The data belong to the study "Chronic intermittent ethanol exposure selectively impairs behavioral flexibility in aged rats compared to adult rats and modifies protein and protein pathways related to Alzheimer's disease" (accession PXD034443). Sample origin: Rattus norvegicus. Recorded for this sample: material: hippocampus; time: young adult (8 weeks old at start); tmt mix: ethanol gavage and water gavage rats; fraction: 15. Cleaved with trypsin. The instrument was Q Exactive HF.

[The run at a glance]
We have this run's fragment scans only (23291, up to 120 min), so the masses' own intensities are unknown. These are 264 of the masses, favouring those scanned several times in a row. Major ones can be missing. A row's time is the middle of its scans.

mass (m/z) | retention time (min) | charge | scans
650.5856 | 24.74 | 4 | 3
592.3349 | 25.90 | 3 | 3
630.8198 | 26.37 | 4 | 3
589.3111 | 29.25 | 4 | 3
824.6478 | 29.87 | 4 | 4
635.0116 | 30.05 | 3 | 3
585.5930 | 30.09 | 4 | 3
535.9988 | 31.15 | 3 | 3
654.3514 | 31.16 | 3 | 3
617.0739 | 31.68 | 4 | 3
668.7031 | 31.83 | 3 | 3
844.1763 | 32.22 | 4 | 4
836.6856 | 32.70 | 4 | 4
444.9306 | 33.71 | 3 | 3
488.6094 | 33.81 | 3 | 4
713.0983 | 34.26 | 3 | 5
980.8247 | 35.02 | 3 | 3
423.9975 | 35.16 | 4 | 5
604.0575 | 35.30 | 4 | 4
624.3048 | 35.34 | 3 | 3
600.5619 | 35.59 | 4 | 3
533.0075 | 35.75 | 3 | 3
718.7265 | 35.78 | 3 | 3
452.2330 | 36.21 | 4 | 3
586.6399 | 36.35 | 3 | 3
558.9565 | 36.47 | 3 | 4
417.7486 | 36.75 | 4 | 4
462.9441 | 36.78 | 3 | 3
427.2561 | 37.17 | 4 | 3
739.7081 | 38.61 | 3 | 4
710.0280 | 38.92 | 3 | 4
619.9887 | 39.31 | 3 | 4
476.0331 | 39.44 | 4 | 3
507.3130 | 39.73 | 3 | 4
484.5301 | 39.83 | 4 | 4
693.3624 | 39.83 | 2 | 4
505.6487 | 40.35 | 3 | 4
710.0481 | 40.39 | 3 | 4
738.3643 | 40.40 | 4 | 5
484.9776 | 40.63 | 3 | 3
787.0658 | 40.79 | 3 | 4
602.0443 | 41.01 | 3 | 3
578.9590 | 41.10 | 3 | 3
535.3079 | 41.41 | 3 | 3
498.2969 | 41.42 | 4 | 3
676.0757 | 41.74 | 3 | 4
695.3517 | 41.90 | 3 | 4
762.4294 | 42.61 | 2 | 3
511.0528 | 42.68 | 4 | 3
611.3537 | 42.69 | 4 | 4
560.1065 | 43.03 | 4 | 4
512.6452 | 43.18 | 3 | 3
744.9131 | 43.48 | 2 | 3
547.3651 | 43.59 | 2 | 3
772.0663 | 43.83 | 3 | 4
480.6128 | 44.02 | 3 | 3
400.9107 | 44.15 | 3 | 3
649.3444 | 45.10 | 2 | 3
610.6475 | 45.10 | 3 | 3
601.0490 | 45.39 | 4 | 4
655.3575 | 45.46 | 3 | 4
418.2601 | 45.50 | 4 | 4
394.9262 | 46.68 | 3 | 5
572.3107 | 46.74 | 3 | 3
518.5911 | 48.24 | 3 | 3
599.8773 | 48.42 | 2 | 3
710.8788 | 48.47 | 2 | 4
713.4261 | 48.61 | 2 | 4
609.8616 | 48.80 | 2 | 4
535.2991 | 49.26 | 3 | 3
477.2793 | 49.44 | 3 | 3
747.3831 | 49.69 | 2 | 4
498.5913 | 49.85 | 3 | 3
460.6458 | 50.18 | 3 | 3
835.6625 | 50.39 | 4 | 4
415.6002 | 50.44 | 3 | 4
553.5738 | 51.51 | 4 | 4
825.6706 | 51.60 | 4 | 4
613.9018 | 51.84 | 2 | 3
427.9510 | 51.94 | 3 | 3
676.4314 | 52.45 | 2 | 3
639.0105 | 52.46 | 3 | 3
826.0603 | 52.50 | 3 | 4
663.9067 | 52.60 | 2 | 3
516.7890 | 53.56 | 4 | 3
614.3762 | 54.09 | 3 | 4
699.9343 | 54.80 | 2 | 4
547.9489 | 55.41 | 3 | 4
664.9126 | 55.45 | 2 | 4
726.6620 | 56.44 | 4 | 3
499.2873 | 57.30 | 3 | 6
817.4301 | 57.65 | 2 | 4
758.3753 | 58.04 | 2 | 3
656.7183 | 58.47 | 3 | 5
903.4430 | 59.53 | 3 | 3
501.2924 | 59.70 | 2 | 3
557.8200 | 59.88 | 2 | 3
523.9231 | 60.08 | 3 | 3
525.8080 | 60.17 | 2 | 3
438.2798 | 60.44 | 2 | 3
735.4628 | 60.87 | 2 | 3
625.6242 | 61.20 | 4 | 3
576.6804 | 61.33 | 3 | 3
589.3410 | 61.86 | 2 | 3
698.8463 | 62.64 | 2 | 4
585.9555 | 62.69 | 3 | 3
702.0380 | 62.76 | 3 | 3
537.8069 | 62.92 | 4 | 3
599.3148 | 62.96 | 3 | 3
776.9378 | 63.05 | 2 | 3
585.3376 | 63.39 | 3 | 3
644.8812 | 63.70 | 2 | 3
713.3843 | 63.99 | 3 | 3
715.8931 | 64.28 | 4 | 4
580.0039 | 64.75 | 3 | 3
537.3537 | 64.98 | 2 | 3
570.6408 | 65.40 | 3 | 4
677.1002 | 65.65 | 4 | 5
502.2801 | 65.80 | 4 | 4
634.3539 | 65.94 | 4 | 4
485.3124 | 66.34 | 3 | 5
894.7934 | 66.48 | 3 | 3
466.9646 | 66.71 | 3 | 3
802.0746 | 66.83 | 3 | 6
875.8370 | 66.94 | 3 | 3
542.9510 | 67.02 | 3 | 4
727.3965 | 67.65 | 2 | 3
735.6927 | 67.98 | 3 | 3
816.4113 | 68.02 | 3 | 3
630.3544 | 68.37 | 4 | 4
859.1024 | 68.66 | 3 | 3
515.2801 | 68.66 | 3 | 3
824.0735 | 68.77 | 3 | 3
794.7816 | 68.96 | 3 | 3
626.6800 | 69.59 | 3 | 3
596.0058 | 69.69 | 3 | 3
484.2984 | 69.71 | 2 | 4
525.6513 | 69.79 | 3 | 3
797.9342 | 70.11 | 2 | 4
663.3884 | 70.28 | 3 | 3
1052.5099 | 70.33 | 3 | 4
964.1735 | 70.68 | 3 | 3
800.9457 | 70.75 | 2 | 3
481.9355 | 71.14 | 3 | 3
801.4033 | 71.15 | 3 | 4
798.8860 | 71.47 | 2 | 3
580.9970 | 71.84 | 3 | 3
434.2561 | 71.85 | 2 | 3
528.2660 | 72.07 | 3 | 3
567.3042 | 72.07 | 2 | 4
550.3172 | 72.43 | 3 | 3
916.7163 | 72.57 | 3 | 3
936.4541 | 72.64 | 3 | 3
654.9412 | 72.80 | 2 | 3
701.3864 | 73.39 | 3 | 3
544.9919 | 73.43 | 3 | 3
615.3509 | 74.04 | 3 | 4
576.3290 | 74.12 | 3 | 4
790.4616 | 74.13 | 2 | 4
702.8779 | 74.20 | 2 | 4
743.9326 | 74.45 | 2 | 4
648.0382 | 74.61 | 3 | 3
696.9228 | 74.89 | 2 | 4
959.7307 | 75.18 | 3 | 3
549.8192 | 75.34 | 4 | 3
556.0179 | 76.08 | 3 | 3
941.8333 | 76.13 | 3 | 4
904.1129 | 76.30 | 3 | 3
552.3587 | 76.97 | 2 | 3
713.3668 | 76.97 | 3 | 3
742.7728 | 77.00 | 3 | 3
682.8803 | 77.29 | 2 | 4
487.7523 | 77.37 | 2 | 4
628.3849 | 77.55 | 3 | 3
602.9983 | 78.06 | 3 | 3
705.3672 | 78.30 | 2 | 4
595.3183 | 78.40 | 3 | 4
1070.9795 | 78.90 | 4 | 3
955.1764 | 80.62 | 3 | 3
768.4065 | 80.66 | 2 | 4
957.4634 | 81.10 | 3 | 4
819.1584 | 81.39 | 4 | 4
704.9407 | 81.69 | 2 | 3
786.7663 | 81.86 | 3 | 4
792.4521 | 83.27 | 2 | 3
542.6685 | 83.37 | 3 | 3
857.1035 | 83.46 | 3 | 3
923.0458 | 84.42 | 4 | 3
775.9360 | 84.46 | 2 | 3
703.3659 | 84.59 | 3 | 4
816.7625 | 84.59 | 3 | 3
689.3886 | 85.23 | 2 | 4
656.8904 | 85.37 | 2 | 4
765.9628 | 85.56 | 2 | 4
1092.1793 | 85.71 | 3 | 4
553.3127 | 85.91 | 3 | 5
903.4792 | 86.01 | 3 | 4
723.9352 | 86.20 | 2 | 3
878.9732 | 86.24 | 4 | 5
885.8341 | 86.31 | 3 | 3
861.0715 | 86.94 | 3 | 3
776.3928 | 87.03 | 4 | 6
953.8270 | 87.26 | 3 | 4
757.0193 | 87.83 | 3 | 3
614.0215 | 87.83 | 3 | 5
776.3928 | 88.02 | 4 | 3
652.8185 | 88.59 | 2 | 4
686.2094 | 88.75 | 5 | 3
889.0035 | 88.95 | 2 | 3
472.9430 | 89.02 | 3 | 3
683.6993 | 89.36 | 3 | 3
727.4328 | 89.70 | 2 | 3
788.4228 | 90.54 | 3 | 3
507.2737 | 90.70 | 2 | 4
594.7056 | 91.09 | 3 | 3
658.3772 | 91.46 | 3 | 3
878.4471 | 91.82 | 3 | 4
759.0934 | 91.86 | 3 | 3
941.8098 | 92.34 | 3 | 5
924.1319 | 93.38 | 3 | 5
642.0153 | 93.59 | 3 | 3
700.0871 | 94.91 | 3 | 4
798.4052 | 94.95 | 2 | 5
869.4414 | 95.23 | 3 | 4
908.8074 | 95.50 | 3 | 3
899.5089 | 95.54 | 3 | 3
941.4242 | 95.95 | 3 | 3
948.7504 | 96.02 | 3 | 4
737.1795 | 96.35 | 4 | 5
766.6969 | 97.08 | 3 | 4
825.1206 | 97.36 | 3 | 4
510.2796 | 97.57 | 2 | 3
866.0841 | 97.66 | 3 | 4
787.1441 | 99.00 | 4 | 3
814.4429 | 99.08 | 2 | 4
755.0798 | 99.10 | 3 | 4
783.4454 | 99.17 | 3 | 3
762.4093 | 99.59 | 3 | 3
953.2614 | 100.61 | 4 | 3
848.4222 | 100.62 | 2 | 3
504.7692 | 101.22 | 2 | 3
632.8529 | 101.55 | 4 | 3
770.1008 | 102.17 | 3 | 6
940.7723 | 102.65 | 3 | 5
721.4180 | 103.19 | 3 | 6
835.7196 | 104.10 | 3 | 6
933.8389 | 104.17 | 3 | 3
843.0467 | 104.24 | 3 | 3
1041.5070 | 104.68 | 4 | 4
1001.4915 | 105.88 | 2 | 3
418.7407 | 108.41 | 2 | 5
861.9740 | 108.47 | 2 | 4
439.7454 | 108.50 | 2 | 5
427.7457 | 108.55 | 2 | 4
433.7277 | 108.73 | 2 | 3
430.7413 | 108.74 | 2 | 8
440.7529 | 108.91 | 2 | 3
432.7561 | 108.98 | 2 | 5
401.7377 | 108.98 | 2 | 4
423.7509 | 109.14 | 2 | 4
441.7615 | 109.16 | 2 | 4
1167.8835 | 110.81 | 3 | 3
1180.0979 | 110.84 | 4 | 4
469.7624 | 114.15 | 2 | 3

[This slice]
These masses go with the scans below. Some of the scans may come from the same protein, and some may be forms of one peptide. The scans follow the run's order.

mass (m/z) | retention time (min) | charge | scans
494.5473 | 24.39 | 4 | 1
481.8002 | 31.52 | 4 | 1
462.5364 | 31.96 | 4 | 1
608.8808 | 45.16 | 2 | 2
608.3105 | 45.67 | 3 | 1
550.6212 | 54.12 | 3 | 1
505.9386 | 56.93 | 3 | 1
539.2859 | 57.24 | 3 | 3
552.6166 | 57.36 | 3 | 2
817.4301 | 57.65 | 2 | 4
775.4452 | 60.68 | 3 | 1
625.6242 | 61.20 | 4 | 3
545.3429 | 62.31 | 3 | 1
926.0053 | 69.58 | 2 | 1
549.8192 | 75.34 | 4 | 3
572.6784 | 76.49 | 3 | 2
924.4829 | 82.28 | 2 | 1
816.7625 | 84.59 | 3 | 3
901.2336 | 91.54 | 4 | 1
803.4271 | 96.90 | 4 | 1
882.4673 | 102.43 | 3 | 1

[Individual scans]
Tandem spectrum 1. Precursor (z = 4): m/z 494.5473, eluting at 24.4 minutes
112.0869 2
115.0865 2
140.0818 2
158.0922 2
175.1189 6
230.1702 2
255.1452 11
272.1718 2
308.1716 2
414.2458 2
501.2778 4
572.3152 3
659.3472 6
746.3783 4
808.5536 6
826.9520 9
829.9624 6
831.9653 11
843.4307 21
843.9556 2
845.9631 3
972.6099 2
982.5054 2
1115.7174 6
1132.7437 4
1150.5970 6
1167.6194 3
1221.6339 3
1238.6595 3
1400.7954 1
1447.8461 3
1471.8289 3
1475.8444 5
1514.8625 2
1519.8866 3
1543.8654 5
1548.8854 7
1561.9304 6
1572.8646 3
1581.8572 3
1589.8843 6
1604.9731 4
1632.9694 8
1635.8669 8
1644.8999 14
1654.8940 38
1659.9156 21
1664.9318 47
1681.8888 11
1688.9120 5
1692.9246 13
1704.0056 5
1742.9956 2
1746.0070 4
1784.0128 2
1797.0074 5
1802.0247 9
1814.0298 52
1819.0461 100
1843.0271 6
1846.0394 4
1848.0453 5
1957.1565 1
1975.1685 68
Proposed peptide: [+304.2071]-K[+304.2071]APARPSSASAAPR, 99%
From: Microtubule-associated protein 1S (Map1s, P0C5W1)
Peak annotations: [(112.0869, "R-NH3 immonium"), (158.0922, "y(1)-NH3"), (175.1189, "y(1)"), (255.1452, "y(2)-NH3"), (272.1718, "y(2)"), (414.2458, "y(4)"), (501.2778, "y(5)"), (572.3152, "y(6)"), (659.3472, "y(7)"), (746.3783, "y(8)"), (808.5536, "b(2)"), (843.4307, "y(9)"), (982.5054, "y(10)-NH3"), (1115.7174, "b(5)-NH3"), (1132.7437, "b(5)"), (1150.5970, "y(12)-NH3"), (1167.6194, "y(12)"), (1221.6339, "y(13)-NH3"), (1238.6595, "y(13)"), (1561.9304, "b(10)"), (1604.9731, "a(11)"), (1632.9694, "b(11)"), (1704.0056, "b(12)"), (1975.1685, "prec")]

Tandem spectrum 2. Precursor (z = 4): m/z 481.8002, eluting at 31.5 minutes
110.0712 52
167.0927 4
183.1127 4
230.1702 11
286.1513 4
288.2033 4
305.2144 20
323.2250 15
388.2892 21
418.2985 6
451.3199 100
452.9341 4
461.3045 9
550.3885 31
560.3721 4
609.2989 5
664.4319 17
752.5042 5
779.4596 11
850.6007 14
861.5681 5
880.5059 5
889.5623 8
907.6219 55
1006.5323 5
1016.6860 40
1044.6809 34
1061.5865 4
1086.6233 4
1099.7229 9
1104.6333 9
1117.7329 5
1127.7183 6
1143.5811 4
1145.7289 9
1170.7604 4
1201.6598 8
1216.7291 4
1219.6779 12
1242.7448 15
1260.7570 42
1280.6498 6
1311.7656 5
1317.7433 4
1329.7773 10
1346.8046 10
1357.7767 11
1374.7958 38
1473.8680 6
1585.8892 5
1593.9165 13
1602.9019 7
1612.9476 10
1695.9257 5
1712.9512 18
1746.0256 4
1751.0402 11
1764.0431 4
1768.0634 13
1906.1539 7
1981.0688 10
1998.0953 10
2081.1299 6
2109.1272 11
Proposed peptide: [+304.2071]-LK[+304.2071]GHTDNVK[+304.2071], 99%
From: WD repeat-containing protein 48 (Wdr48, A6I3Y0)
Peak annotations: [(110.0712, "H immonium"), (305.2144, "whole tag"), (418.2985, "b(1)"), (451.3199, "y(1)"), (550.3885, "y(2)"), (664.4319, "y(3)"), (779.4596, "y(4)"), (850.6007, "b(2)"), (880.5059, "y(5)"), (907.6219, "b(3)"), (1016.6860, "a(4)"), (1044.6809, "b(4)"), (1117.7329, "a(5)"), (1127.7183, "b(5)-H2O"), (1145.7289, "b(5)"), (1242.7448, "b(6)-H2O"), (1260.7570, "b(6)"), (1346.8046, "a(7)"), (1357.7767, "b(7)-NH3"), (1374.7958, "b(7)"), (1473.8680, "b(8)")]

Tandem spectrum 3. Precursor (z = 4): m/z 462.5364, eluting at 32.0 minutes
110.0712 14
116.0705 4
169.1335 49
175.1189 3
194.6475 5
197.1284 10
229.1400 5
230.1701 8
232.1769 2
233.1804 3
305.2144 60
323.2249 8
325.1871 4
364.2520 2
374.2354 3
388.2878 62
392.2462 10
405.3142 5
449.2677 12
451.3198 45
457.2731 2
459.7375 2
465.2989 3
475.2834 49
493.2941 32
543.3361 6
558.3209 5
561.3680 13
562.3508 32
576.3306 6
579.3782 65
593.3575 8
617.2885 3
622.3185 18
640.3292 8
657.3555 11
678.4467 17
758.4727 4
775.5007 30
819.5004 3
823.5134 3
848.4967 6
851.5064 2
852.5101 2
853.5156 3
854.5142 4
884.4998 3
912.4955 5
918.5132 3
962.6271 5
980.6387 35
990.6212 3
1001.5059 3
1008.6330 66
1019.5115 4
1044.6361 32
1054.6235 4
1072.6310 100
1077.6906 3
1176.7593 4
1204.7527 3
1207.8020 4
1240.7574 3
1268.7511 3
Proposed peptide: [+304.2071]-STM[+15.9949]K[+304.2071]PVQK[+304.2071], 99%
From: Endoplasmic reticulum chaperone BiP (Hspa5, P06761)
Peak annotations: [(169.1335, "internal PV-CO"), (197.1284, "internal PV"), (305.2144, "whole tag"), (325.1871, "internal PVQ"), (364.2520, "a(1)"), (392.2462, "b(1)"), (451.3198, "y(1)"), (465.2989, "a(2)"), (475.2834, "b(2)-H2O"), (493.2941, "b(2)"), (561.3680, "y(2)-H2O"), (562.3508, "y(2)-NH3"), (576.3306, "b(3)-CH4SO"), (579.3782, "y(2)"), (622.3185, "b(3)-H2O"), (640.3292, "b(3)"), (678.4467, "y(3)"), (758.4727, "y(4)-NH3"), (775.5007, "y(4)"), (1008.6330, "b(4)-CH4SO"), (1044.6361, "a(4)"), (1054.6235, "b(4)-H2O"), (1072.6310, "b(4)"), (1204.7527, "b(6)-CH4SO"), (1207.8020, "y(5)"), (1240.7574, "a(6)"), (1268.7511, "b(6)")]

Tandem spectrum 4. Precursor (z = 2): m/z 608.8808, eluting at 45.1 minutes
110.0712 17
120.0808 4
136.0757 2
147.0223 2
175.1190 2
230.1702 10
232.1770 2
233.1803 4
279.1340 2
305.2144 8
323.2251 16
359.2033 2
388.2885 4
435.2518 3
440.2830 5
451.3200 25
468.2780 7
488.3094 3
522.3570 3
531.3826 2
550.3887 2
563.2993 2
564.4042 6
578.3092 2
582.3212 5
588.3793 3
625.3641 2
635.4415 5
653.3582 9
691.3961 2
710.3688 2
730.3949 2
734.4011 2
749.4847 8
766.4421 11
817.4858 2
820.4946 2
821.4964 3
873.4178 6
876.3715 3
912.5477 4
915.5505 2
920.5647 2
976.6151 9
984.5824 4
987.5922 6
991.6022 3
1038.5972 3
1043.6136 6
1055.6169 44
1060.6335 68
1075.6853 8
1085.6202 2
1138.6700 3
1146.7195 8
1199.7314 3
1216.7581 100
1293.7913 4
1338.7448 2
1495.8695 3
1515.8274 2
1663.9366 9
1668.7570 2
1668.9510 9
Proposed peptide: not identified

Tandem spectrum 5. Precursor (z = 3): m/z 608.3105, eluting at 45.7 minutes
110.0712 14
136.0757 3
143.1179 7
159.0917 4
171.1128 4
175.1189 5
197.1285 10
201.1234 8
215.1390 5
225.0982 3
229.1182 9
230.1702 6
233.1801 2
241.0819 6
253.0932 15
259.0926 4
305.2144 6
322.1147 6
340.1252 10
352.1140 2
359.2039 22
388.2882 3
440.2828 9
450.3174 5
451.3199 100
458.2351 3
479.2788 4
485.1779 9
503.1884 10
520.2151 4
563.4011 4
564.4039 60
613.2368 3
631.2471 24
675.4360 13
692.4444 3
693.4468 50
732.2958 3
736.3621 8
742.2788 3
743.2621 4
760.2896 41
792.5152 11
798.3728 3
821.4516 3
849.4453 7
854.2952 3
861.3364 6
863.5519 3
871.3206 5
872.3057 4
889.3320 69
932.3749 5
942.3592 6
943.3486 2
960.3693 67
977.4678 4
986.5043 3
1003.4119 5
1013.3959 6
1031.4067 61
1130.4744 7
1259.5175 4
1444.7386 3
Proposed peptide: DHSYQEEAAVELK[+304.2071], 99%
From: Myelin-oligodendrocyte glycoprotein (Mog, Q63345)
Peak annotations: [(110.0712, "H immonium"), (136.0757, "Y immonium"), (143.1179, "internal AV-CO"), (171.1128, "internal AV"), (201.1234, "internal VE-CO"), (225.0982, "a(2)"), (229.1182, "internal VE"), (241.0819, "internal EE-H2O"), (253.0932, "b(2)"), (259.0926, "internal EE"), (305.2144, "whole tag"), (322.1147, "b(3)-H2O"), (340.1252, "b(3)"), (451.3199, "y(1)"), (485.1779, "b(4)-H2O"), (503.1884, "b(4)"), (564.4039, "y(2)"), (613.2368, "b(5)-H2O"), (631.2471, "b(5)"), (675.4360, "y(3)-H2O"), (693.4468, "y(3)"), (732.2958, "a(6)"), (742.2788, "b(6)-H2O"), (743.2621, "b(6)-NH3"), (760.2896, "b(6)"), (792.5152, "y(4)"), (861.3364, "a(7)"), (863.5519, "y(5)"), (871.3206, "b(7)-H2O"), (872.3057, "b(7)-NH3"), (889.3320, "b(7)"), (932.3749, "a(8)"), (942.3592, "b(8)-H2O"), (943.3486, "b(8)-NH3"), (960.3693, "b(8)"), (1003.4119, "a(9)"), (1013.3959, "b(9)-H2O"), (1031.4067, "b(9)"), (1130.4744, "b(10)"), (1259.5175, "b(11)")]

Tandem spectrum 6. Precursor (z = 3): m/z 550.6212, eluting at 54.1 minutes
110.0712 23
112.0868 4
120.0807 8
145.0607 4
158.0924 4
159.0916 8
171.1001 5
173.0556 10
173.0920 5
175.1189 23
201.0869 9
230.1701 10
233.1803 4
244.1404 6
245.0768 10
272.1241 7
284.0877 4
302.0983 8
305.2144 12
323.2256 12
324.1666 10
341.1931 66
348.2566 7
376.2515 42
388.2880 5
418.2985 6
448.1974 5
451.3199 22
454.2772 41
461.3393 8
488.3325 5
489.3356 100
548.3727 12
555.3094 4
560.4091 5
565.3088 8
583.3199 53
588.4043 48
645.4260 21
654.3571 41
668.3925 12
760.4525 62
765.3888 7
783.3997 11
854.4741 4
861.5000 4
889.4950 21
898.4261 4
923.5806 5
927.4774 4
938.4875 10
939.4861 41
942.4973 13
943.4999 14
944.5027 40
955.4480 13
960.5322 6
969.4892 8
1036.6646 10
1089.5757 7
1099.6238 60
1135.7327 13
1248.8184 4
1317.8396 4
Proposed peptide: [+304.2071]-ALVGDEAELP[+15.9949]C[+57.0215]R, 90%
From: Myelin-oligodendrocyte glycoprotein (Mog, Q63345)
Peak annotations: [(112.0868, "R-NH3 immonium"), (158.0924, "y(1)-NH3"), (175.1189, "y(1)"), (272.1241, "internal VGD"), (284.0877, "internal GDE-H2O"), (302.0983, "internal GDE"), (305.2144, "whole tag"), (348.2566, "a(1)"), (376.2515, "b(1)"), (448.1974, "y(3)"), (461.3393, "a(2)"), (489.3356, "b(2)"), (560.4091, "a(3)"), (588.4043, "b(3)"), (645.4260, "b(4)"), (760.4525, "b(5)"), (861.5000, "a(6)"), (889.4950, "b(6)"), (960.5322, "b(7)"), (1089.5757, "b(8)")]

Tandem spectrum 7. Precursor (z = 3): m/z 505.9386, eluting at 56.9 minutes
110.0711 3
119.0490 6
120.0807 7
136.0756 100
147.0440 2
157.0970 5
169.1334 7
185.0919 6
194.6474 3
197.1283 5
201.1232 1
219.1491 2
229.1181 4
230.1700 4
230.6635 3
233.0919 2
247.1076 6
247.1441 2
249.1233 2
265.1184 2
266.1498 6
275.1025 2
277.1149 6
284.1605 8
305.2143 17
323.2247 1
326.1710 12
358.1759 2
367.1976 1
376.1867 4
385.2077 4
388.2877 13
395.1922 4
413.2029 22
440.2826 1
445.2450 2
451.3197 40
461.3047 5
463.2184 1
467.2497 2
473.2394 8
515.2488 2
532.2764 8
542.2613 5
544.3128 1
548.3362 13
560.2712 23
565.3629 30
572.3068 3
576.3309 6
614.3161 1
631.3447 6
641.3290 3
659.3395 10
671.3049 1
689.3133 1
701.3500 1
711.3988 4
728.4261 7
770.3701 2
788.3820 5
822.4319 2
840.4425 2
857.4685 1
Proposed peptide: SPVEFVEYNK[+304.2071], 99%
From: 1-phosphatidylinositol 4,5-bisphosphate phosphodiesterase beta-1 (Plcb1, P10687)
Peak annotations: [(120.0807, "F immonium"), (136.0756, "Y immonium"), (157.0970, "a(2)"), (169.1334, "internal PV-CO"), (185.0919, "b(2)"), (197.1283, "internal PV"), (201.1232, "internal VE-CO"), (219.1491, "internal FV-CO"), (229.1181, "internal VE"), (247.1441, "internal FV"), (266.1498, "b(3)-H2O"), (284.1605, "b(3)"), (305.2143, "whole tag"), (326.1710, "internal PVE"), (358.1759, "internal VEF-H2O"), (376.1867, "internal VEF"), (385.2077, "a(4)"), (395.1922, "b(4)-H2O"), (413.2029, "b(4)"), (451.3197, "y(1)"), (473.2394, "internal PVEF"), (532.2764, "a(5)"), (542.2613, "b(5)-H2O"), (548.3362, "y(2)-NH3"), (560.2712, "b(5)"), (565.3629, "y(2)"), (572.3068, "internal PVEFV"), (631.3447, "a(6)"), (641.3290, "b(6)-H2O"), (659.3395, "b(6)"), (701.3500, "internal PVEFVE"), (711.3988, "y(3)-NH3"), (728.4261, "y(3)"), (770.3701, "b(7)-H2O"), (788.3820, "b(7)"), (840.4425, "y(4)-NH3"), (857.4685, "y(4)")]

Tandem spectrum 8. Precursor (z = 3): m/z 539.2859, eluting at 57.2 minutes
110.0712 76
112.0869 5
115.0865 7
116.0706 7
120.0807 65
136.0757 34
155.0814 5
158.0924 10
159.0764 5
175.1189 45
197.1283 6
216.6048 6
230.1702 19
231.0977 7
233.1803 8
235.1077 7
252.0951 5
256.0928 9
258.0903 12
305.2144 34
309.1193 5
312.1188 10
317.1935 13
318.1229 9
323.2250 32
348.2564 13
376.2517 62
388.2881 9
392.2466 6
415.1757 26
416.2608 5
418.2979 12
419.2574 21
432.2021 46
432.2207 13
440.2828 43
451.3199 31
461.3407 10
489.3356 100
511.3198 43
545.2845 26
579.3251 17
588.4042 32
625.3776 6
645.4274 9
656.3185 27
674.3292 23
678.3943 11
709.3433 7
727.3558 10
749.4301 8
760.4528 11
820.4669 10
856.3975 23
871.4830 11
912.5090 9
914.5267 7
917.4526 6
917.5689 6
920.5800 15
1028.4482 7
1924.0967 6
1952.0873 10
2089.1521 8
Against scan 6, this peptide measures about 34.01 Da lighter. The peaks in common include scan 6's b(1), b(2), b(3), b(4), b(5) and y(1).
Proposed peptide: [+304.2071]-ALVGDE[-18.0106]AELPC[+57.0215]R, 60%; alternatively [+304.2071]-ALVGDEAE[-18.0106]LPC[+57.0215]R, 20%
The doubt is over which residue is modified.
From: Myelin-oligodendrocyte glycoprotein (Mog, Q63345)
Peak annotations (top candidate): [(112.0869, "R-NH3 immonium"), (158.0924, "y(1)-NH3"), (175.1189, "y(1)"), (216.6048, "y(3)++"), (258.0903, "internal PC[+57.0215]"), (305.2144, "whole tag"), (312.1188, "internal E[-18.0106]AE"), (318.1229, "y(2)-NH3"), (348.2564, "a(1)"), (376.2517, "b(1)"), (415.1757, "y(3)-NH3"), (432.2021, "y(3)"), (461.3407, "a(2)"), (489.3356, "b(2)"), (545.2845, "y(4)"), (588.4042, "b(3)"), (645.4274, "b(4)"), (656.3185, "y(5)-H2O"), (674.3292, "y(5)"), (727.3558, "y(6)-H2O"), (760.4528, "b(5)"), (856.3975, "y(7)"), (871.4830, "b(6)"), (1028.4482, "y(9)")]

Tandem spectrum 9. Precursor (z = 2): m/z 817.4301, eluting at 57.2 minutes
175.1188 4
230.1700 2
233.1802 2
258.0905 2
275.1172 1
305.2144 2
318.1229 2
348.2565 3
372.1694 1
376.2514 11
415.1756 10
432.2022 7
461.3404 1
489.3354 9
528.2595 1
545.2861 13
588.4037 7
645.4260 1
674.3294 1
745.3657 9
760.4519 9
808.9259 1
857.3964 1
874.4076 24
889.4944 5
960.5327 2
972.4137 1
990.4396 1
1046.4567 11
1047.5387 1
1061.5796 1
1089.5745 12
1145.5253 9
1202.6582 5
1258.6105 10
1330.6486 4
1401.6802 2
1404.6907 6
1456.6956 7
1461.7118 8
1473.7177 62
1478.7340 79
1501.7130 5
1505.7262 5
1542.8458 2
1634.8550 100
Relative to scan 6, this peptide measures about 16.00 Da lighter. Recurring here: that scan's b(2), b(3), b(4), b(5), b(6), b(7), b(8) and y(1). Moved by the same mass: scan 6's y(3) to 432.2022.
Proposed peptide: [+304.2071]-ALVGDEAELPC[+57.0215]R, 99%
From: Myelin-oligodendrocyte glycoprotein (Mog, Q63345)
Peak annotations: [(175.1188, "y(1)"), (305.2144, "whole tag"), (318.1229, "y(2)-NH3"), (348.2565, "a(1)"), (376.2514, "b(1)"), (415.1756, "y(3)-NH3"), (432.2022, "y(3)"), (461.3404, "a(2)"), (489.3354, "b(2)"), (528.2595, "y(4)-NH3"), (545.2861, "y(4)"), (588.4037, "b(3)"), (645.4260, "b(4)"), (674.3294, "y(5)"), (745.3657, "y(6)"), (760.4519, "b(5)"), (874.4076, "y(7)"), (889.4944, "b(6)"), (960.5327, "b(7)"), (972.4137, "y(8)-NH3"), (1046.4567, "y(9)"), (1061.5796, "a(8)"), (1089.5745, "b(8)"), (1145.5253, "y(10)"), (1202.6582, "b(9)"), (1258.6105, "y(11)")]

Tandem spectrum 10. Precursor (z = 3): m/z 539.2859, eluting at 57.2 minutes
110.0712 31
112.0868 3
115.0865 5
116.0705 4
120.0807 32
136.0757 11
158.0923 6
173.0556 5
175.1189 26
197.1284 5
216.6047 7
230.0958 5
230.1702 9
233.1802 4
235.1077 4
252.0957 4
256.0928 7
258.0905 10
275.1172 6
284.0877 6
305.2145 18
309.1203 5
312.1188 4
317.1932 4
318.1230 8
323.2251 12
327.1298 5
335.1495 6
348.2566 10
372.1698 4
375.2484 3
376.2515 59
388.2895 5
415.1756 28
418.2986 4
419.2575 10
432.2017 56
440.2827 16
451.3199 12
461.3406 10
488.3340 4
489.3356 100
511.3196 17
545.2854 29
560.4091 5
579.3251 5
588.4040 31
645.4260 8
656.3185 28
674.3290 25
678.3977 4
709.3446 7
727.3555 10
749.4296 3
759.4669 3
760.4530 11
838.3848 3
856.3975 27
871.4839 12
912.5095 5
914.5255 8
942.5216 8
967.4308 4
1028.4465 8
Compared with scan 9, this peptide measures about 18.01 Da lighter. Shared peaks include scan 9's b(2), b(3), b(4), b(5), y(1), y(3), y(4) and y(5). Shifted by that mass: scan 9's b(6) to 871.4839, b(7) to 942.5216, y(7) to 856.3975, y(9) to 1028.4465.
Proposed peptide: [+304.2071]-ALVGDE[-18.0106]AELPC[+57.0215]R, 75%; alternatively [+304.2071]-ALVGDEAE[-18.0106]LPC[+57.0215]R, 5%
The doubt is over which residue is modified.
From: Myelin-oligodendrocyte glycoprotein (Mog, Q63345), if the peptide is right
Peak annotations (top candidate): [(112.0868, "R-NH3 immonium"), (158.0923, "y(1)-NH3"), (173.0556, "internal GD"), (175.1189, "y(1)"), (216.6047, "y(3)++"), (230.0958, "internal PC[+57.0215]-CO"), (258.0905, "internal PC[+57.0215]"), (284.0877, "internal GDE[-18.0106]"), (305.2145, "whole tag"), (312.1188, "internal E[-18.0106]AE"), (318.1230, "y(2)-NH3"), (335.1495, "y(2)"), (348.2566, "a(1)"), (376.2515, "b(1)"), (415.1756, "y(3)-NH3"), (432.2017, "y(3)"), (461.3406, "a(2)"), (489.3356, "b(2)"), (545.2854, "y(4)"), (560.4091, "a(3)"), (588.4040, "b(3)"), (645.4260, "b(4)"), (656.3185, "y(5)-H2O"), (674.3290, "y(5)"), (727.3555, "y(6)-H2O"), (760.4530, "b(5)"), (838.3848, "y(7)-H2O"), (856.3975, "y(7)"), (871.4839, "b(6)"), (914.5255, "a(7)"), (942.5216, "b(7)"), (1028.4465, "y(9)")]

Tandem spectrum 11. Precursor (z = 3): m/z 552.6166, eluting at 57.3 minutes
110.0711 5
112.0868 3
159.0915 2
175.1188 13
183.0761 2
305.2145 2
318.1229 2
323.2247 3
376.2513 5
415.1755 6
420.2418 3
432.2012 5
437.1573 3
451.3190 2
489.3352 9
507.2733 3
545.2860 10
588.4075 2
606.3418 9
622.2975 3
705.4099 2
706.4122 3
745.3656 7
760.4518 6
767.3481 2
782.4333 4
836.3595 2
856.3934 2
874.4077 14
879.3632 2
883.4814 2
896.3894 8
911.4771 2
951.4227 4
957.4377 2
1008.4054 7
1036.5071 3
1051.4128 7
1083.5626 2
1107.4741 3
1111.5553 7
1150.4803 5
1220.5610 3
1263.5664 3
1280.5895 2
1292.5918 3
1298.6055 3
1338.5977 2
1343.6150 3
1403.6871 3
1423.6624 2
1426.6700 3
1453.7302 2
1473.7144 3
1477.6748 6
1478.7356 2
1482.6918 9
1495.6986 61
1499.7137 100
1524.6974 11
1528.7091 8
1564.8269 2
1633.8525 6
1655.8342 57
Compared with scan 9, this peptide measures about 21.98 Da heavier. The peaks in common include scan 9's b(1), b(2), b(3), y(1), y(3), y(4), y(6) and y(7). Moved by the same mass: scan 9's b(5) to 782.4333, b(6) to 911.4771, b(8) to 1111.5553, y(11) to 1280.5895.
Proposed peptide: [+304.2071]-ALVGDEAELPC[+57.0215]R with a sodium ion in place of a proton (+21.982 Da); the site is not settled, 90%
From: Myelin-oligodendrocyte glycoprotein (Mog, Q63345)
Peak annotations: [(112.0868, "R-NH3 immonium"), (175.1188, "y(1)"), (305.2145, "whole tag"), (318.1229, "y(2)-NH3"), (376.2513, "b(1)"), (415.1755, "y(3)-NH3"), (432.2012, "y(3)"), (489.3352, "b(2)"), (545.2860, "y(4)"), (588.4075, "b(3)"), (745.3656, "y(6)"), (782.4333, "b(5)"), (856.3934, "y(7)-H2O"), (874.4077, "y(7)"), (883.4814, "a(6)"), (911.4771, "b(6)"), (1051.4128, "y(9)-NH3"), (1083.5626, "a(8)"), (1111.5553, "b(8)"), (1150.4803, "y(10)-NH3"), (1263.5664, "y(11)-NH3"), (1280.5895, "y(11)"), (1655.8342, "prec")]

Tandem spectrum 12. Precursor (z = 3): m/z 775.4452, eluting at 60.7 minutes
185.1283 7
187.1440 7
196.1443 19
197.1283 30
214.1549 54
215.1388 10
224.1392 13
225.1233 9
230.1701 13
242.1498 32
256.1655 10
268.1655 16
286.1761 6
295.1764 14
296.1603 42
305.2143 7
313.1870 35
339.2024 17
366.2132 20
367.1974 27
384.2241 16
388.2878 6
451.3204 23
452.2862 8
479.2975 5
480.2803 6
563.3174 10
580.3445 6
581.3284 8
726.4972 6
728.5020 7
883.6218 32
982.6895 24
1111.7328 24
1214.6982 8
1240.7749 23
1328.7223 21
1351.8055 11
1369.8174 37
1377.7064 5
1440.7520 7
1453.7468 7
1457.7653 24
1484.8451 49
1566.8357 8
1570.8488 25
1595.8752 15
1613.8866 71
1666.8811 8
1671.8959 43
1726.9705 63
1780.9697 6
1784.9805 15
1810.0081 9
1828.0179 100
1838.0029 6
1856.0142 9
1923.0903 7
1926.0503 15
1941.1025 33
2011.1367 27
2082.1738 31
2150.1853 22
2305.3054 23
Proposed peptide: QLAALTLEDEEEVK[+304.2071]K[+304.2071], 99%
From: 1-phosphatidylinositol 4,5-bisphosphate phosphodiesterase beta-1 (Plcb1, P10687)
Peak annotations: [(185.1283, "internal LA"), (187.1440, "internal LT-CO"), (197.1283, "internal LT-H2O"), (214.1549, "a(2)"), (215.1388, "internal LT"), (224.1392, "b(2)-H2O"), (225.1233, "b(2)-NH3"), (242.1498, "b(2)"), (256.1655, "internal LAA"), (268.1655, "internal ALT-H2O"), (286.1761, "internal ALT"), (295.1764, "b(3)-H2O"), (296.1603, "b(3)-NH3"), (305.2143, "whole tag"), (313.1870, "b(3)"), (366.2132, "b(4)-H2O"), (367.1974, "b(4)-NH3"), (384.2241, "b(4)"), (451.3204, "y(1)"), (479.2975, "b(5)-H2O"), (480.2803, "b(5)-NH3"), (580.3445, "b(6)-H2O"), (581.3284, "b(6)-NH3"), (883.6218, "y(2)"), (982.6895, "y(3)"), (1111.7328, "y(4)"), (1240.7749, "y(5)"), (1351.8055, "y(6)-H2O"), (1369.8174, "y(6)"), (1484.8451, "y(7)"), (1595.8752, "y(8)-H2O"), (1613.8866, "y(8)"), (1726.9705, "y(9)"), (1810.0081, "y(10)-H2O"), (1828.0179, "y(10)"), (1923.0903, "y(11)-H2O"), (1941.1025, "y(11)")]

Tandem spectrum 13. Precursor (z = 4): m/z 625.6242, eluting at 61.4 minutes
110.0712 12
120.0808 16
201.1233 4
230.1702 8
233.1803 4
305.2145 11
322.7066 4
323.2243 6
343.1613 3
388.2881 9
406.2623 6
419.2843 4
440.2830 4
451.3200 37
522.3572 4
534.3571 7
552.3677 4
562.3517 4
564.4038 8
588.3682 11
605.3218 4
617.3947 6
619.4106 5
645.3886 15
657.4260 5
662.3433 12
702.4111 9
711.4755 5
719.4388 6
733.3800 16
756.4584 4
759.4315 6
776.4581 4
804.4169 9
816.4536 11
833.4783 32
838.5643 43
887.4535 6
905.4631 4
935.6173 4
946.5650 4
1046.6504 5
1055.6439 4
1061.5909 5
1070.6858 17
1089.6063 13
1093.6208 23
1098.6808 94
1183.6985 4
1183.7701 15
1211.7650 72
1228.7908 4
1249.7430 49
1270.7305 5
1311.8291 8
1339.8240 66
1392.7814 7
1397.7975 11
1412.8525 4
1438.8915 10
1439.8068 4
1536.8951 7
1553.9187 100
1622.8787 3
Proposed peptide: [+304.2071]-TK[+304.2071]PYIQVDIGGGQT[-18.0106]K[+304.2071], 85%
From: Endoplasmic reticulum chaperone BiP (Hspa5, P06761)
Peak annotations: [(305.2145, "whole tag"), (322.7066, "y(3)-H2O++"), (343.1613, "internal QVD"), (406.2623, "b(1)"), (451.3200, "y(1)"), (534.3571, "y(2)"), (645.3886, "y(3)-NH3"), (702.4111, "y(4)-NH3"), (719.4388, "y(4)"), (759.4315, "y(5)-NH3"), (776.4581, "y(5)"), (816.4536, "y(6)-NH3"), (833.4783, "y(6)"), (838.5643, "b(2)"), (935.6173, "b(3)"), (946.5650, "y(7)"), (1061.5909, "y(8)"), (1070.6858, "a(4)"), (1098.6808, "b(4)"), (1183.7701, "a(5)"), (1211.7650, "b(5)"), (1311.8291, "a(6)"), (1339.8240, "b(6)"), (1438.8915, "b(7)"), (1536.8951, "b(8)-NH3"), (1553.9187, "b(8)")]

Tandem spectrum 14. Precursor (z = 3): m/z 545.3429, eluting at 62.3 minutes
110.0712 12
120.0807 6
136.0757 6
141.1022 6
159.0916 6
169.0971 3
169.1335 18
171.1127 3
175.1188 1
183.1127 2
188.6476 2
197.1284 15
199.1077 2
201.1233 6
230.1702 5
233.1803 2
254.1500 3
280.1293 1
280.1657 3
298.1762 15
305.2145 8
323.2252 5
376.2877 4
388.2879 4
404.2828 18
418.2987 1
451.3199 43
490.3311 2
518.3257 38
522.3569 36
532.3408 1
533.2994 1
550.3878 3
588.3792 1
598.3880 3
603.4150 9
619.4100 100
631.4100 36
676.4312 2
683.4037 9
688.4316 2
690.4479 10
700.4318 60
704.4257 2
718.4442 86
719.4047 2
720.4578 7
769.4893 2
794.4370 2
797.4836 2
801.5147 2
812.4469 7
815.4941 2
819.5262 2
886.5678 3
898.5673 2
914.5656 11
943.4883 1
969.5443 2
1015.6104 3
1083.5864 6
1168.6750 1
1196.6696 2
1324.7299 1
Proposed peptide: [+304.2071]-VNLSPVTPAK[+304.2071], 99%
From: Capping protein inhibiting regulator of actin dynamics (Cracd, A0ABK0LCY4)
Peak annotations: [(141.1022, "internal PA-CO"), (169.0971, "internal PA"), (169.1335, "internal PV-CO"), (171.1127, "internal TP-CO"), (183.1127, "internal LS-H2O"), (197.1284, "internal PV"), (199.1077, "internal TP"), (201.1233, "internal LS"), (280.1657, "internal LSP-H2O"), (298.1762, "internal LSP"), (305.2145, "whole tag"), (376.2877, "a(1)"), (404.2828, "b(1)"), (451.3199, "y(1)"), (490.3311, "a(2)"), (518.3257, "b(2)"), (522.3569, "y(2)"), (603.4150, "a(3)"), (619.4100, "y(3)"), (631.4100, "b(3)"), (690.4479, "a(4)"), (700.4318, "b(4)-H2O"), (718.4442, "b(4)"), (720.4578, "y(4)"), (797.4836, "b(5)-H2O"), (801.5147, "y(5)-H2O"), (815.4941, "b(5)"), (819.5262, "y(5)"), (886.5678, "a(6)"), (898.5673, "y(6)-H2O"), (914.5656, "b(6)"), (1015.6104, "b(7)")]

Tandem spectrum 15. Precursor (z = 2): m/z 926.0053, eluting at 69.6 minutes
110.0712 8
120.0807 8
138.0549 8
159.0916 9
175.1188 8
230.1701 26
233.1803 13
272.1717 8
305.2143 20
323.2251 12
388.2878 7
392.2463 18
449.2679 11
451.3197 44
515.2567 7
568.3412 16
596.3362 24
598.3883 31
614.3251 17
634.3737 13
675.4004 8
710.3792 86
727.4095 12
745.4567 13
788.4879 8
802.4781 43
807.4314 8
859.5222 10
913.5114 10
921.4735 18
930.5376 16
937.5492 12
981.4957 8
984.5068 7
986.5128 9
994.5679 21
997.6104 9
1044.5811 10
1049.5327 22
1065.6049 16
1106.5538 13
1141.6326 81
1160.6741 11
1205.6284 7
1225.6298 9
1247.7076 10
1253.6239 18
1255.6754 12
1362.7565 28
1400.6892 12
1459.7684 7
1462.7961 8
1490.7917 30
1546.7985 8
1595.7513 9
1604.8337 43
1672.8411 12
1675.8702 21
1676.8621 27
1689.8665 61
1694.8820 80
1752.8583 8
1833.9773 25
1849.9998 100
Proposed peptide: [+304.2071]-SGFNPNQGFFK[+304.2071], 99%
From: Ubiquitin-protein ligase E3C (Ube3c, D3ZHB7)
Peak annotations: [(120.0807, "F immonium"), (305.2143, "whole tag"), (392.2463, "b(1)"), (449.2679, "b(2)"), (451.3197, "y(1)"), (568.3412, "a(3)"), (596.3362, "b(3)"), (598.3883, "y(2)"), (710.3792, "b(4)"), (745.4567, "y(3)"), (802.4781, "y(4)"), (807.4314, "b(5)"), (913.5114, "y(5)-NH3"), (921.4735, "b(6)"), (930.5376, "y(5)"), (1044.5811, "y(6)"), (1049.5327, "b(7)"), (1106.5538, "b(8)"), (1141.6326, "y(7)"), (1225.6298, "a(9)"), (1253.6239, "b(9)"), (1255.6754, "y(8)"), (1400.6892, "b(10)"), (1459.7684, "y(10)")]

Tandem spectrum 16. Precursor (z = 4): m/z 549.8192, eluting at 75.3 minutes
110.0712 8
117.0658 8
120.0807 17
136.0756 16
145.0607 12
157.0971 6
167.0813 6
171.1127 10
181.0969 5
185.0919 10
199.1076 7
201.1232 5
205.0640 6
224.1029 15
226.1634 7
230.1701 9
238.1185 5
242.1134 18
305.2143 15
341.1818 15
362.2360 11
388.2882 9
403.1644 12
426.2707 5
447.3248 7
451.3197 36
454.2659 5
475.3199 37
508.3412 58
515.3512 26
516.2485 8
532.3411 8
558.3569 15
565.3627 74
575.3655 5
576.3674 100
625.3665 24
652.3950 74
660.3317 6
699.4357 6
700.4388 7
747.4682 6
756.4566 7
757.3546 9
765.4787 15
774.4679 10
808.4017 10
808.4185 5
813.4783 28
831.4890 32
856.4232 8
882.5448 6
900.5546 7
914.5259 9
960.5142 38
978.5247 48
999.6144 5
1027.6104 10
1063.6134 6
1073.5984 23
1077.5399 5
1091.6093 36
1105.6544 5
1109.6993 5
Proposed peptide: [+304.2071]-GLTPTGM[+15.9949]LPSGVLSGGK[+304.2071], 99%
From: Protein phosphatase 3 catalytic subunit alpha (Ppp3ca, P63329)
Peak annotations: [(117.0658, "internal SG-CO"), (145.0607, "internal SG"), (157.0971, "internal GV"), (167.0813, "internal PS-H2O"), (171.1127, "internal TP-CO"), (181.0969, "internal TP-H2O"), (185.0919, "internal PS"), (199.1076, "internal TP"), (201.1232, "internal LS"), (205.0640, "internal GM[+15.9949]"), (224.1029, "internal PSG-H2O"), (226.1634, "y(1)++"), (242.1134, "internal PSG"), (305.2143, "whole tag"), (341.1818, "internal PSGV"), (362.2360, "b(1)"), (403.1644, "internal PTGM[+15.9949]"), (447.3248, "a(2)"), (451.3197, "y(1)"), (454.2659, "internal PSGVL"), (475.3199, "b(2)"), (508.3412, "y(2)"), (516.2485, "internal PTGM[+15.9949]L"), (558.3569, "b(3)-H2O"), (565.3627, "y(3)"), (576.3674, "b(3)"), (652.3950, "y(4)"), (747.4682, "y(5)-H2O"), (756.4566, "b(5)-H2O"), (765.4787, "y(5)"), (774.4679, "b(5)"), (813.4783, "b(6)-H2O"), (831.4890, "b(6)"), (914.5259, "b(7)-CH4SO"), (960.5142, "b(7)-H2O"), (978.5247, "b(7)"), (1027.6104, "b(8)-CH4SO"), (1063.6134, "a(8)"), (1073.5984, "b(8)-H2O"), (1091.6093, "b(8)"), (1105.6544, "y(9)")]

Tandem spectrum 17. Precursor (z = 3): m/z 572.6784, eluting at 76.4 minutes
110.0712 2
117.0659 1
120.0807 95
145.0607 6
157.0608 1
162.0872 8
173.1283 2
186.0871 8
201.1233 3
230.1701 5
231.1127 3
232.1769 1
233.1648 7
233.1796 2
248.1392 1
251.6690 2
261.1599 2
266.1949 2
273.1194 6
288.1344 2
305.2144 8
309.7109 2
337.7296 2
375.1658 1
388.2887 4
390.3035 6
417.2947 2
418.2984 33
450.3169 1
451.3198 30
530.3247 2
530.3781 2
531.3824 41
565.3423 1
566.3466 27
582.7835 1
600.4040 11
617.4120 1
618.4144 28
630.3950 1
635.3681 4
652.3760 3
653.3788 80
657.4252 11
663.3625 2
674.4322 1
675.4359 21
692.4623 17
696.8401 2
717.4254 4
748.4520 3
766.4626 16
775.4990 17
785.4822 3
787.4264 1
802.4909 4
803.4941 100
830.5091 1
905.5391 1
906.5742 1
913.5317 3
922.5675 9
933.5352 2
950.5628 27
Proposed peptide: [+304.2071]-IISGQFLSDK[+304.2071], 99%
From: 1-phosphatidylinositol 4,5-bisphosphate phosphodiesterase beta-1 (Plcb1, P10687)
Peak annotations: [(117.0659, "internal SG-CO"), (120.0807, "F immonium"), (145.0607, "internal SG"), (173.1283, "internal IS-CO"), (186.0871, "internal GQ"), (201.1233, "internal IS"), (233.1648, "internal FL-CO"), (261.1599, "internal FL"), (273.1194, "internal SGQ"), (305.2144, "whole tag"), (390.3035, "a(1)"), (418.2984, "b(1)"), (451.3198, "y(1)"), (531.3824, "b(2)"), (566.3466, "y(2)"), (600.4040, "b(3)-H2O"), (618.4144, "b(3)"), (635.3681, "y(3)-H2O"), (653.3788, "y(3)"), (657.4252, "b(4)-H2O"), (675.4359, "b(4)"), (748.4520, "y(4)-H2O"), (766.4626, "y(4)"), (775.4990, "a(5)"), (785.4822, "b(5)-H2O"), (803.4941, "b(5)"), (913.5317, "y(5)"), (922.5675, "a(6)"), (933.5352, "b(6)-NH3"), (950.5628, "b(6)")]

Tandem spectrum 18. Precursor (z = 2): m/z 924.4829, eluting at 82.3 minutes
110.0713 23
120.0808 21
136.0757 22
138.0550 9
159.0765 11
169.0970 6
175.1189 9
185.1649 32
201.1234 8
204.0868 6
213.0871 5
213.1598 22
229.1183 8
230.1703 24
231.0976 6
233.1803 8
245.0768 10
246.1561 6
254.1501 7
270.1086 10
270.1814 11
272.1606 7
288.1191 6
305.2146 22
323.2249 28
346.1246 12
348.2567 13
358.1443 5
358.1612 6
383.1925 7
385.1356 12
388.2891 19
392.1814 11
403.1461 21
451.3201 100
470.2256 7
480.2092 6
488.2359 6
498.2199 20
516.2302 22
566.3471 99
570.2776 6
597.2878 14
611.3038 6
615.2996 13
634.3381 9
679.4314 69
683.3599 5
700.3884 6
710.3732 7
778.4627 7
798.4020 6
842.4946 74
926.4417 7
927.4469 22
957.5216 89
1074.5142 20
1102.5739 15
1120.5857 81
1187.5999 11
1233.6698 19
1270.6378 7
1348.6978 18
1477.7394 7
Proposed peptide: VLGTEDLYDYIDK[+304.2071], 99%
From: Casein kinase II subunit alpha (Csnk2a1, P19139)
Peak annotations: [(136.0757, "Y immonium"), (159.0765, "internal GT"), (185.1649, "a(2)"), (201.1234, "internal DL-CO"), (213.0871, "internal TE-H2O"), (213.1598, "b(2)"), (229.1183, "internal DL"), (231.0976, "internal TE"), (245.0768, "internal ED"), (254.1501, "internal LGT-H2O"), (270.1086, "internal GTE-H2O"), (270.1814, "b(3)"), (272.1606, "internal LGT"), (288.1191, "internal GTE"), (305.2146, "whole tag"), (346.1246, "internal TED"), (358.1612, "internal EDL"), (392.1814, "internal DLY"), (403.1461, "internal GTED"), (451.3201, "y(1)"), (566.3471, "y(2)"), (597.2878, "b(6)-H2O"), (615.2996, "b(6)"), (679.4314, "y(3)"), (710.3732, "b(7)-H2O"), (842.4946, "y(4)"), (957.5216, "y(5)"), (1102.5739, "y(6)-H2O"), (1120.5857, "y(6)"), (1233.6698, "y(7)"), (1348.6978, "y(8)"), (1477.7394, "y(9)")]

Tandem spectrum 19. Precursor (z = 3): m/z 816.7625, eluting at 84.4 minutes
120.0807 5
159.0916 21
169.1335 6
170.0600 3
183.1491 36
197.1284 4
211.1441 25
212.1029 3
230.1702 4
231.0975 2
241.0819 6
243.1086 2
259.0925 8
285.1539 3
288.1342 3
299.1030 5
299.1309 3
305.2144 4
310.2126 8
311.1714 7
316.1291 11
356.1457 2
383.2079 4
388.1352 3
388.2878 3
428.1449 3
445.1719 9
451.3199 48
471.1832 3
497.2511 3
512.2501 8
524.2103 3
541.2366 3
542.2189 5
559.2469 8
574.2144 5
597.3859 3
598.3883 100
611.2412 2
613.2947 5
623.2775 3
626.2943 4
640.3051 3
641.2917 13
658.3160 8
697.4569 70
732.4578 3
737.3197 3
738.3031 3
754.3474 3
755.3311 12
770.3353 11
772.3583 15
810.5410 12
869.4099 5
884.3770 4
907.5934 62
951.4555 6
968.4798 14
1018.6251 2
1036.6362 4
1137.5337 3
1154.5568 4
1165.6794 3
Proposed peptide: TSQGNAVNPVWEEEPIVFK[+304.2071], 99%
From: 1-phosphatidylinositol 4,5-bisphosphate phosphodiesterase beta-1 (Plcb1, P10687)
Peak annotations: [(120.0807, "F immonium"), (159.0916, "W immonium"), (169.1335, "internal PV-CO"), (183.1491, "internal PI-CO"), (197.1284, "internal PV"), (211.1441, "internal PI"), (212.1029, "internal NP"), (231.0975, "internal EE-CO"), (241.0819, "internal EE-H2O"), (243.1086, "internal GNA"), (259.0925, "internal EE"), (285.1539, "internal NAV"), (288.1342, "internal WE-CO"), (305.2144, "whole tag"), (310.2126, "internal PIV"), (311.1714, "internal VNP"), (316.1291, "internal WE"), (356.1457, "internal EEP"), (383.2079, "internal PVW"), (388.1352, "internal EEE"), (445.1719, "internal WEE"), (451.3199, "y(1)"), (471.1832, "b(5)-NH3"), (497.2511, "internal NPVW"), (512.2501, "internal PVWE"), (541.2366, "b(6)-H2O"), (542.2189, "b(6)-NH3"), (559.2469, "b(6)"), (574.2144, "internal WEEE"), (598.3883, "y(2)"), (640.3051, "b(7)-H2O"), (641.2917, "b(7)-NH3"), (658.3160, "b(7)"), (697.4569, "y(3)"), (754.3474, "b(8)-H2O"), (755.3311, "b(8)-NH3"), (770.3353, "internal PVWEEE"), (772.3583, "b(8)"), (810.5410, "y(4)"), (869.4099, "b(9)"), (907.5934, "y(5)"), (951.4555, "b(10)-NH3"), (968.4798, "b(10)"), (1018.6251, "y(6)-H2O"), (1036.6362, "y(6)"), (1137.5337, "b(11)-NH3"), (1154.5568, "b(11)"), (1165.6794, "y(7)")]

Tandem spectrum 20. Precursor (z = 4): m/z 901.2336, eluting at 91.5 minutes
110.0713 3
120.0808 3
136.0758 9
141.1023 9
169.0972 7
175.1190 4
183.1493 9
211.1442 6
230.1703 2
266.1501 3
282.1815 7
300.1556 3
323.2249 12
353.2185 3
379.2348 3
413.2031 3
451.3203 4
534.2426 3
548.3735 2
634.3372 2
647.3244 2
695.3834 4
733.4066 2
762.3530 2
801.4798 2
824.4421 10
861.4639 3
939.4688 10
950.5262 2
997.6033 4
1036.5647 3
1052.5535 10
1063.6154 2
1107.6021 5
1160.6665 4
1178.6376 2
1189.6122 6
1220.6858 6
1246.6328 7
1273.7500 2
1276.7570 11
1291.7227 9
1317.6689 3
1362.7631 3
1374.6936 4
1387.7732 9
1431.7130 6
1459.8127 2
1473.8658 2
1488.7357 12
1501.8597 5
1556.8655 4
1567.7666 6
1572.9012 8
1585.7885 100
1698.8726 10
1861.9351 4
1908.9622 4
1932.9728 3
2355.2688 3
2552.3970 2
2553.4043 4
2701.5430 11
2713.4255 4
Proposed peptide: [+304.2071]-PAPLAAGSPVYLDLAYLPGGGAGHLDQNFFLR, 90%
From: Microtubule-associated protein 1S (Map1s, P0C5W1)
Peak annotations: [(110.0713, "H immonium"), (120.0808, "F immonium"), (136.0758, "Y immonium"), (141.1023, "internal AP-CO"), (169.0972, "internal AP"), (175.1190, "y(1)"), (183.1493, "internal PL-CO"), (211.1442, "internal PL"), (282.1815, "internal APL"), (300.1556, "internal DLA"), (353.2185, "internal APLA"), (824.4421, "y(6)"), (939.4688, "y(7)"), (1052.5535, "y(8)"), (1189.6122, "y(9)"), (1246.6328, "y(10)"), (1317.6689, "y(11)"), (1374.6936, "y(12)"), (1431.7130, "y(13)"), (1488.7357, "y(14)"), (1556.8655, "b(13)"), (1567.7666, "y(15)-H2O"), (1585.7885, "y(15)"), (1698.8726, "y(16)"), (1861.9351, "y(17)"), (1932.9728, "y(18)")]

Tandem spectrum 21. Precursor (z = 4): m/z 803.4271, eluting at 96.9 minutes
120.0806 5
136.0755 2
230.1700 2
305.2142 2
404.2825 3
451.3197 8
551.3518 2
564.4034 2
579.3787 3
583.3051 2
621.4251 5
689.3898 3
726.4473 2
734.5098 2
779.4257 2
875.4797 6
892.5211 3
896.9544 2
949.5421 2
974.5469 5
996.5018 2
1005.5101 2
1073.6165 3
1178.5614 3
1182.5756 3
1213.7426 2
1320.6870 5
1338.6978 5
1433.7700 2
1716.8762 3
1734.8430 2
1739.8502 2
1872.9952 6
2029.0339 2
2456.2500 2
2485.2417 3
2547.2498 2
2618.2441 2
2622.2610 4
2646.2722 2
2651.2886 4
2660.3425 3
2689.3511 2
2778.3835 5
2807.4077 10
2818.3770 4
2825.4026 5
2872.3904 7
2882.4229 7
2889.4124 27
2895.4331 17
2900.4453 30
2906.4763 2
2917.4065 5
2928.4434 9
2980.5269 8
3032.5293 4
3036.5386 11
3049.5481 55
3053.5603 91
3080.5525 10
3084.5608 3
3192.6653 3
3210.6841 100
Proposed peptide: [+304.2071]-VFLNNLC[+57.0215]PRPEIDNIFSEFGAK[+304.2071] with a sodium ion in place of a proton (+21.982 Da) (unlocalised), 40%
From: 1-phosphatidylinositol 4,5-bisphosphate phosphodiesterase beta-1 (Plcb1, P10687), if the peptide is right
Peak annotations: [(120.0806, "F immonium"), (305.2142, "whole tag"), (404.2825, "b(1)"), (451.3197, "y(1)"), (551.3518, "b(2)"), (579.3787, "y(3)"), (726.4473, "y(4)"), (892.5211, "b(5)"), (896.9544, "y(13)++"), (1320.6870, "y(9)-H2O"), (1338.6978, "y(9)"), (1872.9952, "b(13)"), (2029.0339, "y(15)-NH3"), (2485.2417, "b(18)"), (2547.2498, "y(19)"), (2660.3425, "y(20)"), (2689.3511, "b(20)"), (2807.4077, "y(21)"), (3210.6841, "prec")]

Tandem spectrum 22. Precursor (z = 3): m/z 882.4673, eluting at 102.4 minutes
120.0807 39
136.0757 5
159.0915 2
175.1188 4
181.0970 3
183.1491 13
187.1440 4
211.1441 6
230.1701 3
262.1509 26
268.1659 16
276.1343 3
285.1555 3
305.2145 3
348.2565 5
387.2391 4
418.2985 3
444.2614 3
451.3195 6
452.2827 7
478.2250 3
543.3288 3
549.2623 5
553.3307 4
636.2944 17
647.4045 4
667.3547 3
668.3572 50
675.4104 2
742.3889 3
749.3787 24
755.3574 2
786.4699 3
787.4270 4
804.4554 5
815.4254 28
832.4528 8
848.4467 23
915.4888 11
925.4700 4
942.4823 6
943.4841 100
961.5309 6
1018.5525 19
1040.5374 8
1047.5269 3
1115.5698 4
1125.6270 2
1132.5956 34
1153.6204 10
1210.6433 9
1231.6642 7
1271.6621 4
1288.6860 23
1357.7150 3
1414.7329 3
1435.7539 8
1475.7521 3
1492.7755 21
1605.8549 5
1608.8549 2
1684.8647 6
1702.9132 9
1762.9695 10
Proposed peptide: [+304.2071]-FTDFQPLGFGVNGLVLSATDSR, 99%
From: Mitogen-activated protein kinase 4 (Mapk4, G3V9J9)
Peak annotations: [(120.0807, "F immonium"), (175.1188, "y(1)"), (183.1491, "internal PL-CO"), (211.1441, "internal PL"), (262.1509, "y(2)"), (268.1659, "internal PLG"), (276.1343, "internal FQ"), (285.1555, "internal NGL"), (305.2145, "whole tag"), (452.2827, "b(1)"), (478.2250, "y(4)"), (549.2623, "y(5)"), (553.3307, "b(2)"), (636.2944, "y(6)"), (668.3572, "b(3)"), (749.3787, "y(7)"), (787.4270, "a(4)"), (815.4254, "b(4)"), (848.4467, "y(8)"), (915.4888, "a(5)"), (925.4700, "b(5)-H2O"), (943.4841, "b(5)"), (961.5309, "y(9)"), (1018.5525, "y(10)"), (1040.5374, "b(6)"), (1115.5698, "y(11)-NH3"), (1125.6270, "a(7)"), (1132.5956, "y(11)"), (1153.6204, "b(7)"), (1210.6433, "b(8)"), (1231.6642, "y(12)"), (1271.6621, "y(13)-NH3"), (1288.6860, "y(13)"), (1357.7150, "b(9)"), (1414.7329, "b(10)"), (1435.7539, "y(14)"), (1475.7521, "y(15)-NH3"), (1492.7755, "y(15)"), (1605.8549, "y(16)"), (1684.8647, "b(13)"), (1702.9132, "y(17)")]

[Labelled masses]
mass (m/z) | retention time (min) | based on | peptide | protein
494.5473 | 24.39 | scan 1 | [+304.2071]-K[+304.2071]APARPSSASAAPR | Map1s
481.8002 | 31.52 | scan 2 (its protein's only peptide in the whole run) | [+304.2071]-LK[+304.2071]GHTDNVK[+304.2071] | Wdr48 (rests on one peptide)
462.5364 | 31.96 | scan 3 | [+304.2071]-STM[+15.9949]K[+304.2071]PVQK[+304.2071] | Hspa5
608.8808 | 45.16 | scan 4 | unlabelled | -
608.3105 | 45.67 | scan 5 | DHSYQEEAAVELK[+304.2071] | Mog
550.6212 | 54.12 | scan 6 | [+304.2071]-ALVGDEAELP[+15.9949]C[+57.0215]R | Mog
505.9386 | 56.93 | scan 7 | SPVEFVEYNK[+304.2071] | Plcb1
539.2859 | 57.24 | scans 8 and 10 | [+304.2071]-ALVGDE[-18.0106]AELPC[+57.0215]R (uncertain) | Mog, if the peptide is right
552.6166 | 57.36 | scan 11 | [+304.2071]-ALVGDEAELPC[+57.0215]R + a sodium ion in place of a proton (+21.982 Da) (site open) | Mog
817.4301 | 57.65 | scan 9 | [+304.2071]-ALVGDEAELPC[+57.0215]R | Mog
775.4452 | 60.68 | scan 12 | QLAALTLEDEEEVK[+304.2071]K[+304.2071] | Plcb1
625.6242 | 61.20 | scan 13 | [+304.2071]-TK[+304.2071]PYIQVDIGGGQT[-18.0106]K[+304.2071] | Hspa5
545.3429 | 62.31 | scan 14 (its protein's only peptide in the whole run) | [+304.2071]-VNLSPVTPAK[+304.2071] | Cracd (rests on one peptide)
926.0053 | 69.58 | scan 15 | [+304.2071]-SGFNPNQGFFK[+304.2071] | Ube3c
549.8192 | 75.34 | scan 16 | [+304.2071]-GLTPTGM[+15.9949]LPSGVLSGGK[+304.2071] | Ppp3ca
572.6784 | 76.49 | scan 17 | [+304.2071]-IISGQFLSDK[+304.2071] | Plcb1
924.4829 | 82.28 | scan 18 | VLGTEDLYDYIDK[+304.2071] | Csnk2a1
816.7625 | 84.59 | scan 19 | TSQGNAVNPVWEEEPIVFK[+304.2071] | Plcb1
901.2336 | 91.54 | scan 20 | [+304.2071]-PAPLAAGSPVYLDLAYLPGGGAGHLDQNFFLR | Map1s
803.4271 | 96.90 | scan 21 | [+304.2071]-VFLNNLC[+57.0215]PRPEIDNIFSEFGAK[+304.2071], carrying a sodium ion in place of a proton (+21.982 Da) at an undetermined site (only a guess) | Plcb1, if the peptide is right
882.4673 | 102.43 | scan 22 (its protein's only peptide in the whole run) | [+304.2071]-FTDFQPLGFGVNGLVLSATDSR | Mapk4 (rests on one peptide)

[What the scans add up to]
- Scans 1 and 20: 2 peptides of Microtubule-associated protein 1S (Map1s, P0C5W1). These scans cover residues 778-791 and 852-883 of its 972 residues.
- Scans 3 and 13: 2 peptides of Endoplasmic reticulum chaperone BiP (Hspa5, P06761). These scans cover residues 124-138 and 337-344 of its 654 residues.
- Scans 5, 6, 8, 9 and 11: 2 peptides of Myelin-oligodendrocyte glycoprotein (Mog, Q63345). These scans cover residues 41-52 and 129-141 of its 245 residues. Scan 10 may belong here too.
- Scans 7, 12, 17 and 19: 4 peptides of 1-phosphatidylinositol 4,5-bisphosphate phosphodiesterase beta-1 (Plcb1, P10687). These scans cover residues 582-591, 682-691, 717-735 and 826-840 of its 1216 residues. Scan 21 may belong here too.